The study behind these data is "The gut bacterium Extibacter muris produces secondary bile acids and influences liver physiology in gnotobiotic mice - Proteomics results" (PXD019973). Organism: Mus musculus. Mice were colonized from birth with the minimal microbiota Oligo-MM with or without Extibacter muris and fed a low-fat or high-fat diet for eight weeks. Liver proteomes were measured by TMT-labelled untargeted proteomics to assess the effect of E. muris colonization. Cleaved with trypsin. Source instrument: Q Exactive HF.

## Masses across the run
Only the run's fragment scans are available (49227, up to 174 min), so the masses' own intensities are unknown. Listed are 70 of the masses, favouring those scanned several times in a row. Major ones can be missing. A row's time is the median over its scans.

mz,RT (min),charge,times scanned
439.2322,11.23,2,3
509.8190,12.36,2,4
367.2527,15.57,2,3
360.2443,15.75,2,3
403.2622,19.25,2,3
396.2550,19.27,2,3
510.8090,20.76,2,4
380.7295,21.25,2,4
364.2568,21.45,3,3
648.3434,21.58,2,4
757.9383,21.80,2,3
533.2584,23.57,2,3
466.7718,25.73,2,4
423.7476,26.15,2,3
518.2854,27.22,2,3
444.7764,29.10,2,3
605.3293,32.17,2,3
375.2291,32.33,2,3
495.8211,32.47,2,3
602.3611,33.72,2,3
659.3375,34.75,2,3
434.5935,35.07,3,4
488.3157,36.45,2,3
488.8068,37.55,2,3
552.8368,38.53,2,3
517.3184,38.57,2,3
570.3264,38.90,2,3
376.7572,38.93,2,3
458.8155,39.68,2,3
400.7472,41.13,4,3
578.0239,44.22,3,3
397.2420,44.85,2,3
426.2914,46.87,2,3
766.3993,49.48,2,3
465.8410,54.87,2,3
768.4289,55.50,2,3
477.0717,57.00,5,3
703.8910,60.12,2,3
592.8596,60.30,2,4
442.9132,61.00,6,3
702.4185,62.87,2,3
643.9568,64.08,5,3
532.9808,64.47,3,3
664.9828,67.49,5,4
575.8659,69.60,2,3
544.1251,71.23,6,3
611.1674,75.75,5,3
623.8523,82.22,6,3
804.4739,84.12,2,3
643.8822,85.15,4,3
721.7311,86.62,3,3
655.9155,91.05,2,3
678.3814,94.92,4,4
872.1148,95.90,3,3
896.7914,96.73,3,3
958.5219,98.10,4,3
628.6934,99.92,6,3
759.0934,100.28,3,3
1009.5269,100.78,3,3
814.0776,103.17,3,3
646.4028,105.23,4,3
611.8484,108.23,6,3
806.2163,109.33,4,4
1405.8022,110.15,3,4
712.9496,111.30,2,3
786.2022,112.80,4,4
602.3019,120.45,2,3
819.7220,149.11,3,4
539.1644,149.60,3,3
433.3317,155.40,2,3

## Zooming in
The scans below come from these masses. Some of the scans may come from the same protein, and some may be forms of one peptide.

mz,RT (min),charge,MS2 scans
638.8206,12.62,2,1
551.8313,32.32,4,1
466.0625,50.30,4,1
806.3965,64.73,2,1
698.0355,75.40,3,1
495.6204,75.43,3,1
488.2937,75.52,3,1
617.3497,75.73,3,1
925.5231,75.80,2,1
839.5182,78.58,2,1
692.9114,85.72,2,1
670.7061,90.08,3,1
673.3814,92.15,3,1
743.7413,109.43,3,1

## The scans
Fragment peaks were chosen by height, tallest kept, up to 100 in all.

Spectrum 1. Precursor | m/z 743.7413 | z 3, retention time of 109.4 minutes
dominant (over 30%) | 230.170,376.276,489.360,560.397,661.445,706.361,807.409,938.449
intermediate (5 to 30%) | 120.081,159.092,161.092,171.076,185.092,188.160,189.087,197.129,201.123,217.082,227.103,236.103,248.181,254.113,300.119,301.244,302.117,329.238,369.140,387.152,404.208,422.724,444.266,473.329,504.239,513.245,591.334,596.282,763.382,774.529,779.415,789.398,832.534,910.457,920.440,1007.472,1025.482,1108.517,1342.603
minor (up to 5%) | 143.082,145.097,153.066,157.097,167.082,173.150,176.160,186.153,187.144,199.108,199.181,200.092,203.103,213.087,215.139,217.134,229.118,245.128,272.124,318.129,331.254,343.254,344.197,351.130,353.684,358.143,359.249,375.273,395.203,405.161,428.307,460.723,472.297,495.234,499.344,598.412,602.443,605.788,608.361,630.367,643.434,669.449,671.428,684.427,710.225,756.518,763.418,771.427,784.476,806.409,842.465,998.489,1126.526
Peak annotations:
376.28,y1
489.36,y2
560.40,y3
661.45,y4
774.53,y5
329.24,b1
444.27,b2
591.33,b3
706.36,b4
807.41,b5
938.45,b6
1025.48,b7
1126.53,b8
1342.60,b10
359.25,y1-NH3
643.43,y4-H2O
756.52,y5-H2O
789.40,b5-H2O
920.44,b6-H2O
1007.47,b7-H2O
1108.52,b8-H2O
301.24,a1
779.42,a5
910.46,a6
161.09,internal-ST-CO
171.08,internal-ST-H2O
185.09,internal-TT-H2O
187.14,internal-LT-CO
189.09,internal-ST
197.13,internal-LT-H2O
201.12,internal-DL-CO
203.10,internal-TT
215.14,internal-LT
217.08,internal-DT
229.12,internal-DL
300.12,internal-TTD-H2O
318.13,internal-TTD
405.16,internal-STTD
120.08,imm(F)
230.17,cleaved tag
Rank 1: (tmt)-VDFDTMSTTDLLTALK(tmt) [high]

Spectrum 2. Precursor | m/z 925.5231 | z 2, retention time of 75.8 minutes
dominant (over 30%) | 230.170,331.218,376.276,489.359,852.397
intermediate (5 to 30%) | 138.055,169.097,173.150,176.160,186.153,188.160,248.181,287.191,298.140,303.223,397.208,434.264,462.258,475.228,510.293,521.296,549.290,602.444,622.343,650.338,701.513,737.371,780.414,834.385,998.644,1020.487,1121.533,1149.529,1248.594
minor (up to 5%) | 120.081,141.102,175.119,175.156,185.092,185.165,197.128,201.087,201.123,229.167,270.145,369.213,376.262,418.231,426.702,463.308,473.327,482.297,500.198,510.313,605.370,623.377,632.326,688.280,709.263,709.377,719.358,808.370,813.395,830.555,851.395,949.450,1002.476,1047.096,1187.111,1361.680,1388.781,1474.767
Peak annotations:
376.28,y1
489.36,y2
602.44,y3
701.51,y4
830.56,y5
998.64,y7
1388.78,y11
331.22,b1
462.26,b2
549.29,b3
650.34,b4
737.37,b5
852.40,b6
949.45,b7
1020.49,b8
1149.53,b9
1248.59,b10
1361.68,b11
1474.77,b12
632.33,b4-H2O
719.36,b5-H2O
834.39,b6-H2O
1002.48,b8-H2O
303.22,a1
434.26,a2
521.30,a3
622.34,a4
709.38,a5
1121.53,a9
141.10,internal-PA-CO
169.10,internal-PA
201.09,internal-AE
298.14,internal-PAE
397.21,internal-PAEV
510.29,internal-PAEVL
623.38,internal-PAEVLI
230.17,cleaved tag
Rank 1: (tmt)-TMSTSDPAEVLIK(tmt) [high]

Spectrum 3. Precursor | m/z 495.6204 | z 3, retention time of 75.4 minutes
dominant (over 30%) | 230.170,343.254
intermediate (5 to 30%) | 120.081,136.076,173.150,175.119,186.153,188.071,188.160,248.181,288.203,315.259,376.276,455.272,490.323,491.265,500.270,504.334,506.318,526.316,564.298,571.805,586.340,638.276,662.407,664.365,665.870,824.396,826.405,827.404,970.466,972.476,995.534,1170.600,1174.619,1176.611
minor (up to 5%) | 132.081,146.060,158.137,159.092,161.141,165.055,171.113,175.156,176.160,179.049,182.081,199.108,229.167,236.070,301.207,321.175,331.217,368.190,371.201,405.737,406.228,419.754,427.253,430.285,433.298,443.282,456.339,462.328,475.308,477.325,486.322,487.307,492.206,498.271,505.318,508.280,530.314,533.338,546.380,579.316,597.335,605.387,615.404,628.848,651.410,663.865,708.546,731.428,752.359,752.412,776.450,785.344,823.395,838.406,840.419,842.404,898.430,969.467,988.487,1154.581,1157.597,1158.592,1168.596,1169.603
Peak annotations:
376.28,y1
504.33,y2
321.18,y3++
406.23,y5++
995.53,y7
498.27,y7++
571.81,y8++
343.25,b1
490.32,b2
731.43,b5
486.32,y2-H2O
487.31,y2-NH3
315.26,a1
462.33,a2
492.21,internal-PSGLD(na)
120.08,imm(F)
230.17,cleaved tag
Rank 1: (tmt)-LFPSGLDQK(tmt) with a sodium ion in place of a proton (+21.982 Da) (unlocalised) [fairly high]

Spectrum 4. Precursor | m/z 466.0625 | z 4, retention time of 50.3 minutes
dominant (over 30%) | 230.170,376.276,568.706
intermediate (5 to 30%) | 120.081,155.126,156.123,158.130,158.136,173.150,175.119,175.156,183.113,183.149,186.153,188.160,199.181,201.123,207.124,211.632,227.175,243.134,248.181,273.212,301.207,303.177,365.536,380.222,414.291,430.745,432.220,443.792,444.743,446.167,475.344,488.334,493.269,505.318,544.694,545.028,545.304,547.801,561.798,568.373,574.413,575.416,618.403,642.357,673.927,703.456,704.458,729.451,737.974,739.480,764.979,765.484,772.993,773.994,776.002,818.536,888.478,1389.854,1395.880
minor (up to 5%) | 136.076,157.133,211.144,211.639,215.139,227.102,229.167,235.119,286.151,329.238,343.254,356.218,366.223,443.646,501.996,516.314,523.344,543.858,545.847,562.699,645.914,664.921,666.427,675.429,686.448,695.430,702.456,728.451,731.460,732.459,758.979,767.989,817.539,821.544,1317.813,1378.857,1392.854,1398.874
Peak annotations:
376.28,y1
505.32,y2
618.40,y3
488.33,y4++
545.85,y5++
301.21,b1
414.29,b2
443.79,b4++
273.21,a1
230.17,cleaved tag
Rank 1: (tmt)-ALK(tmt)DK(tmt)IEK(tmt) [high]

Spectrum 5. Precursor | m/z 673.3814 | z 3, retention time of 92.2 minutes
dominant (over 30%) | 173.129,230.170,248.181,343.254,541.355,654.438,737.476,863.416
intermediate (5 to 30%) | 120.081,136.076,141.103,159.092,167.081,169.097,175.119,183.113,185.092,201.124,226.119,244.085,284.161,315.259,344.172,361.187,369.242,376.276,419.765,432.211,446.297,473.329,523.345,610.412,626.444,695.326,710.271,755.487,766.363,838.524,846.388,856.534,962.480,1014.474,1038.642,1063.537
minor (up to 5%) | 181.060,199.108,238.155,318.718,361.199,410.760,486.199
Peak annotations:
175.12,y1
361.20,y2
695.33,y5
766.36,y6
863.42,y7
432.21,y7++
962.48,y8
1063.54,y9
343.25,b1
541.36,b3
654.44,b4
755.49,b5
856.53,b6
344.17,y2-NH3
846.39,y7-NH3
523.35,b3-H2O
737.48,b5-H2O
838.52,b6-H2O
1038.64,b8-H2O
315.26,a1
626.44,a4
141.10,internal-PA-CO
169.10,internal-PA
173.13,internal-TV-CO
183.11,internal-TV-H2O
199.11,internal-PT
201.12,internal-TV
226.12,internal-PAG
136.08,imm(Y)
159.09,imm(W)
230.17,cleaved tag
Rank 1: (tmt)-LPTITTVTVPAGYNWR [high]

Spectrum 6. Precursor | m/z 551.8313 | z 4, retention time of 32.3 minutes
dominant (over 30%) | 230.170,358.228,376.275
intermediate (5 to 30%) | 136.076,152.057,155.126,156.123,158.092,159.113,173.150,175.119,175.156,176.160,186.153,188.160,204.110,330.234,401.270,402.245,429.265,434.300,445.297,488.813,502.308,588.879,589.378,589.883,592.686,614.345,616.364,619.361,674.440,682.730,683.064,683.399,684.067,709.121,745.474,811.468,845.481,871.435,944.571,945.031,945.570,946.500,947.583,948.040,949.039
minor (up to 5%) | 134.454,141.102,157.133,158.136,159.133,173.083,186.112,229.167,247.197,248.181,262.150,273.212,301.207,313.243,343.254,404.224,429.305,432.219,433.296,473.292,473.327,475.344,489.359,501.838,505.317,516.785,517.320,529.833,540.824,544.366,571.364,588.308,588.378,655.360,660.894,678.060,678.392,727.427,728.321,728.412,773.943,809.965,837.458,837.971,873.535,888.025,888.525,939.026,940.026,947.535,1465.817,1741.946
Peak annotations:
376.28,y1
505.32,y2
619.36,y3
488.81,y4++
445.30,y5+++
517.32,y7+++
888.53,y9++
592.69,y9+++
616.36,y10+++
358.23,b1
429.27,b2
655.36,b4
871.44,b6
330.23,a1
401.27,a2
230.17,cleaved tag
Rank 1: (tmt)-QAPETDK(tmt)K(tmt)NEK(tmt) [high]

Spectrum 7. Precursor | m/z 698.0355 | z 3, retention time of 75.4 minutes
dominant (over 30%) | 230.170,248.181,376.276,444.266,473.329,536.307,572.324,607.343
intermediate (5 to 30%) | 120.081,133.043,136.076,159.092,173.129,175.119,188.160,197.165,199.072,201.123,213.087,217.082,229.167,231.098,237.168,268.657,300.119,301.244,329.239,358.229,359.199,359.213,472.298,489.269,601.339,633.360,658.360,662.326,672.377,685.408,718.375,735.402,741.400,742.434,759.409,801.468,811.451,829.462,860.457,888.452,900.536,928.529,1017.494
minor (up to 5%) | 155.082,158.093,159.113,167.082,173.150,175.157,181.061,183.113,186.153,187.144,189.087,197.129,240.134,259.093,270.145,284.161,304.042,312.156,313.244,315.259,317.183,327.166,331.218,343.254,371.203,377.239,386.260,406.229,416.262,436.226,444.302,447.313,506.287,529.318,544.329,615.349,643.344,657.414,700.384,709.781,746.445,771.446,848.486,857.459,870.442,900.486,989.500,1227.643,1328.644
Peak annotations:
376.28,y1
473.33,y2
237.17,y2++
633.36,y3
317.18,y3++
746.45,y4
359.21,b1
472.30,b2
601.34,b3
672.38,b4
759.41,b5
888.45,b6
1017.49,b7
615.35,y3-H2O
741.40,b5-H2O
870.44,b6-H2O
1328.64,b10-H2O
331.22,a1
444.30,a2
860.46,a6
989.50,a7
133.04,imm(C(cam))
230.17,cleaved tag
Rank 1: (tmt)-ELEASEELDTIC(cam)PK(tmt) [high]

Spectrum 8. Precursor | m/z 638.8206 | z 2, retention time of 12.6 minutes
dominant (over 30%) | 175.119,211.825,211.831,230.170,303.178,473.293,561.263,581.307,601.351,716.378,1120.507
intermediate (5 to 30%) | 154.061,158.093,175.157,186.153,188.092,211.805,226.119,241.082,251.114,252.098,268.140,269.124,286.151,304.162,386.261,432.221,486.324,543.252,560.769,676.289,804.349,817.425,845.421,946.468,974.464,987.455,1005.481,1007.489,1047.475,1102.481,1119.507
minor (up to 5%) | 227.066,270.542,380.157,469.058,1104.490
Peak annotations:
175.12,y1
303.18,y2
432.22,y3
561.26,y4
676.29,y5
804.35,y6
581.31,y7++
473.29,b2
601.35,b3
716.38,b4
845.42,b5
974.46,b6
158.09,y1-NH3
286.15,y2-NH3
543.25,y4-H2O
817.43,a5
946.47,a6
486.32,internal-K(tmt)Q
230.17,cleaved tag
Rank 1: DK(tmt)QDEEQR [high]

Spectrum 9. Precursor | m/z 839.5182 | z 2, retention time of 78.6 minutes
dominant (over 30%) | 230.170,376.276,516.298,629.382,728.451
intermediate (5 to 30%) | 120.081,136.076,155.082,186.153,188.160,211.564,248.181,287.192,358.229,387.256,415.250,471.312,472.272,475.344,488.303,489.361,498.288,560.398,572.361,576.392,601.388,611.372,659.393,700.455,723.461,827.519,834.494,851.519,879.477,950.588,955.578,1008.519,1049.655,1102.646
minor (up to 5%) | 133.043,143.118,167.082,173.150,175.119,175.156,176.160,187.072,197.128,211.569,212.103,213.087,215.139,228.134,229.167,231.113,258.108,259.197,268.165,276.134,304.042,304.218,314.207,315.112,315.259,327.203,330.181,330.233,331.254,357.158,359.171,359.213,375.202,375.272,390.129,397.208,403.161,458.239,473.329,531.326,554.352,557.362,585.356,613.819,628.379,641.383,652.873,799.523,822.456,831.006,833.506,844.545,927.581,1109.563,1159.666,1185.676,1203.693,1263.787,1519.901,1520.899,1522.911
Peak annotations:
376.28,y1
475.34,y2
576.39,y3
723.46,y4
851.52,y5
950.59,y6
1049.66,y7
1263.79,y9
287.19,b1
415.25,b2
516.30,b3
629.38,b4
728.45,b5
827.52,b6
955.58,b7
1102.65,b8
1203.69,b9
833.51,y5-H2O
834.49,y5-NH3
498.29,b3-H2O
611.37,b4-H2O
1185.68,b9-H2O
259.20,a1
387.26,a2
488.30,a3
601.39,a4
700.46,a5
799.52,a6
927.58,a7
831.01,precursor-NH3++
197.13,internal-TL-H2O
215.14,internal-TL
228.13,internal-VQ
276.13,internal-QF
314.21,internal-TLV
327.20,internal-VVQ
375.20,internal-VQF
120.08,imm(F)
230.17,cleaved tag
Rank 1: (tmt)-GQTLVVQFTVK(tmt) [high]

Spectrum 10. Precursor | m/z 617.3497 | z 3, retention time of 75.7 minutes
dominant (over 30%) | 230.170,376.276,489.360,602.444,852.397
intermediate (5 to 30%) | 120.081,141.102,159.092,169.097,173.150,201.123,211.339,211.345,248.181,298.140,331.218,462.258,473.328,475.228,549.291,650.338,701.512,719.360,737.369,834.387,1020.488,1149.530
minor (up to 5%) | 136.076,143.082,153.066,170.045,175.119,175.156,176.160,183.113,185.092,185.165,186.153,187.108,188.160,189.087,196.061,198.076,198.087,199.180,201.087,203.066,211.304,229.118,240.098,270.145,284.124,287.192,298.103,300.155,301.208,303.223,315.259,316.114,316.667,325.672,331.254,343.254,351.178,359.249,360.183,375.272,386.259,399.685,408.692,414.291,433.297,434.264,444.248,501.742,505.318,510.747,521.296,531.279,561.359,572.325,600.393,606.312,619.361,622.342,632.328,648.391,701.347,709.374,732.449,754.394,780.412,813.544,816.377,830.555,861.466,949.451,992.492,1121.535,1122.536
The same neutral mass as scan 2, at another charge and at about the same time. The peaks in common include scan 2's b7, b8, b9, y1, y2, y3, y4 and y5.
Peak annotations:
376.28,y1
489.36,y2
602.44,y3
701.51,y4
830.56,y5
331.22,b1
462.26,b2
549.29,b3
650.34,b4
737.37,b5
852.40,b6
949.45,b7
1020.49,b8
1149.53,b9
359.25,y1-NH3
444.25,b2-H2O
531.28,b3-H2O
632.33,b4-H2O
719.36,b5-H2O
834.39,b6-H2O
303.22,a1
434.26,a2
521.30,a3
622.34,a4
709.37,a5
992.49,a8
1121.54,a9
141.10,internal-PA-CO
169.10,internal-PA
189.09,internal-ST
201.09,internal-AE
201.12,internal-EV-CO
203.07,internal-SD
229.12,internal-EV
284.12,internal-DPA
298.14,internal-PAE
300.16,internal-AEV
230.17,cleaved tag
1122.54,a9 isotope
Rank 1: (tmt)-TMSTSDPAEVLIK(tmt) [high]

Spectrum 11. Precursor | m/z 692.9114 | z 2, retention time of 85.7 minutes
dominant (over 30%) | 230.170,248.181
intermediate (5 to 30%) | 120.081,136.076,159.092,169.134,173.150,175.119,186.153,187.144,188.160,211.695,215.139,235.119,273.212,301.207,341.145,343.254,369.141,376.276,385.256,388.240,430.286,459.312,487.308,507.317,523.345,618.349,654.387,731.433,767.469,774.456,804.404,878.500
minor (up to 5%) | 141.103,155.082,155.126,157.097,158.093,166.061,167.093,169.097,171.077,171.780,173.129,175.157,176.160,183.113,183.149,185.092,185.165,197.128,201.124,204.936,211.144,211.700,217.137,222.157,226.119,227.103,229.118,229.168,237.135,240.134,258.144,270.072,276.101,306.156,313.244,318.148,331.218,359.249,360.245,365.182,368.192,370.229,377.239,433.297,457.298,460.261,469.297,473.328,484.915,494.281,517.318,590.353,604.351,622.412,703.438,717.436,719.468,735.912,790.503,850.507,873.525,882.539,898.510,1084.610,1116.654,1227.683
Peak annotations:
376.28,y1
507.32,y2
654.39,y3
767.47,y4
898.51,y5
1084.61,y7
301.21,b1
388.24,b2
487.31,b3
618.35,b4
731.43,b5
878.50,b6
359.25,y1-NH3
370.23,b2-H2O
469.30,b3-H2O
273.21,a1
360.25,a2
459.31,a3
590.35,a4
703.44,a5
850.51,a6
318.15,internal-SVM
120.08,imm(F)
230.17,cleaved tag
Rank 1: (tmt)-ASVMLFMK(tmt) [high]

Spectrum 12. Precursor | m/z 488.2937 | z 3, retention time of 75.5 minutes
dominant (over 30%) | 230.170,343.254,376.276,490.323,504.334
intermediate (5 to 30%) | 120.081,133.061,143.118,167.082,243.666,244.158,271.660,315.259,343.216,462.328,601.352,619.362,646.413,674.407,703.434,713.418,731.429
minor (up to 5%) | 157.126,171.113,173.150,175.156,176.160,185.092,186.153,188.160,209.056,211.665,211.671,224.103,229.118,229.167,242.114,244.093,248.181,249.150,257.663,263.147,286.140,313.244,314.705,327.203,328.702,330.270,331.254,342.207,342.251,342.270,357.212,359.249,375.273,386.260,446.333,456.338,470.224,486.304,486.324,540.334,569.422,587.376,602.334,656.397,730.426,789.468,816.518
Relative to scan 3, the neutral mass is about 21.98 Da lighter. Recurring here: that scan's b1, b2, b5, y1 and y2.
Peak annotations:
376.28,y1
504.33,y2
619.36,y3
789.47,y5
343.25,b1
490.32,b2
587.38,b3
674.41,b4
731.43,b5
359.25,y1-NH3
486.32,y2-H2O
244.16,y2-NH3++
601.35,y3-H2O
602.33,y3-NH3
656.40,b4-H2O
713.42,b5-H2O
315.26,a1
462.33,a2
646.41,a4
703.43,a5
143.12,internal-GL-CO
167.08,internal-PS-H2O
171.11,internal-GL
185.09,internal-PS
224.10,internal-PSG-H2O
229.12,internal-LD
242.11,internal-PSG
244.09,internal-DQ
286.14,internal-GLD
470.22,internal-PSGLD
120.08,imm(F)
230.17,cleaved tag
Rank 1: (tmt)-LFPSGLDQK(tmt) [high]

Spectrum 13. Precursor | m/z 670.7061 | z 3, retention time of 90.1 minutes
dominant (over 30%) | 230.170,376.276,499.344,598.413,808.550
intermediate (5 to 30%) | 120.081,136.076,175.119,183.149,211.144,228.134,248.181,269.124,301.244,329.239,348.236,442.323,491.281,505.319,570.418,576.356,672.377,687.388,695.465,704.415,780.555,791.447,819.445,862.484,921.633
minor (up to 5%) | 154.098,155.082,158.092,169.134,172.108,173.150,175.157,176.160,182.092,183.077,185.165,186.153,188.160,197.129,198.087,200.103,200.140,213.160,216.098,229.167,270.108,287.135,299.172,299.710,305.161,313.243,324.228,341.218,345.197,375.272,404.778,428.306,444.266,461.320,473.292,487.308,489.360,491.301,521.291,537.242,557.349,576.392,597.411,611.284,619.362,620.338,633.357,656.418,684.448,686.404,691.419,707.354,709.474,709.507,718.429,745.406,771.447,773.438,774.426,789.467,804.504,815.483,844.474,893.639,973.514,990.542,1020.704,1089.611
Peak annotations:
376.28,y1
491.30,y2
619.36,y3
718.43,y4
815.48,y5
345.20,b1
444.27,b2
557.35,b3
672.38,b4
819.45,b5
473.29,y2-H2O
120.08,imm(F)
136.08,imm(Y)
230.17,cleaved tag
Rank 1: (tmt)-DVLDFYNVPVQDK(tmt) [fairly high]
Likely interfering peptide: (tmt)-VLGVPIIVQASQAEK(tmt) [z=3] - b2 442.32, b3 499.34, y2 505.32, y3 576.36, b4 598.41, b5 695.47, y4 704.42, y5 791.45, b6 808.55, y6 862.48, b7 921.63, y7 990.54, b8 1020.70, y8 1089.61

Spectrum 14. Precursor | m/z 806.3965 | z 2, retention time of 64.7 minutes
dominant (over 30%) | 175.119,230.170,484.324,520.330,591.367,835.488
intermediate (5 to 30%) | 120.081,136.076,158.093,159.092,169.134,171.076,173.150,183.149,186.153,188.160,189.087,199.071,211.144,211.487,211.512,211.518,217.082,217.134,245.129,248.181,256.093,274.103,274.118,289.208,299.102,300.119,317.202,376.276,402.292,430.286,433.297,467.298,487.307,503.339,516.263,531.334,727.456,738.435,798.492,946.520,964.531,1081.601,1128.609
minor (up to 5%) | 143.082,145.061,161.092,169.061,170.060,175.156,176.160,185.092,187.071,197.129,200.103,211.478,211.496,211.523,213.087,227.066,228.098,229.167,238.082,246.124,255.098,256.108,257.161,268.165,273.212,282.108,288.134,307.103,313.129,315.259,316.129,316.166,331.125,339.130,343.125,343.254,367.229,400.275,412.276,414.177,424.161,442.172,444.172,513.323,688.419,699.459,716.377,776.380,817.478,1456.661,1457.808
Peak annotations:
175.12,y1
343.25,b1
400.28,b2
487.31,b3
776.38,b5
158.09,y1-NH3
315.26,a1
120.08,imm(F)
230.17,cleaved tag
Rank 1: (tmt)-IGSEC(cam)LC(cam)PSGFR [fairly high]

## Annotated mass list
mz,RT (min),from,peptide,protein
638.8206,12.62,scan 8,DK(tmt)QDEEQR,Calr
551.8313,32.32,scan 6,(tmt)-QAPETDK(tmt)K(tmt)NEK(tmt),Mtdh
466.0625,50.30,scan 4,(tmt)-ALK(tmt)DK(tmt)IEK(tmt),Hsp90b1
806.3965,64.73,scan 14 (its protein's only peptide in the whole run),(tmt)-IGSEC(cam)LC(cam)PSGFR,Ldlr (rests on one peptide)
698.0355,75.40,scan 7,(tmt)-ELEASEELDTIC(cam)PK(tmt),Glrx3
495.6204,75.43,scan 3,(tmt)-LFPSGLDQK(tmt) with a sodium ion in place of a proton (+21.982 Da) (unlocalised),Calr
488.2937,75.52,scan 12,(tmt)-LFPSGLDQK(tmt),Calr
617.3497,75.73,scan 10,(tmt)-TMSTSDPAEVLIK(tmt),Mtdh
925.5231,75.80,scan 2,(tmt)-TMSTSDPAEVLIK(tmt),Mtdh
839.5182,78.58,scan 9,(tmt)-GQTLVVQFTVK(tmt),Calr
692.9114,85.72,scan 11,(tmt)-ASVMLFMK(tmt),Glrx3
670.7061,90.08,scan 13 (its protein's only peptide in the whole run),(tmt)-DVLDFYNVPVQDK(tmt),Mrpl50 (rests on one peptide)
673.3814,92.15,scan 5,(tmt)-LPTITTVTVPAGYNWR,Agxt
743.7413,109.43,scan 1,(tmt)-VDFDTMSTTDLLTALK(tmt),Ugt2b1

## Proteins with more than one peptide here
- Scans 2, 6 and 10: 2 peptides of Protein LYRIC (Mtdh, Q80WJ7). These scans cover residues 150-160 and 489-501 of its 579 residues.
- Scans 3, 8, 9 and 12: 3 peptides of Calreticulin (Calr, P14211). These scans cover residues 88-98, 112-120 and 359-366 of its 416 residues.
- Scans 7 and 11: 2 peptides of Glutaredoxin-3 (Glrx3, Q9CQM9). These scans cover residues 220-233 and 248-255 of its 337 residues.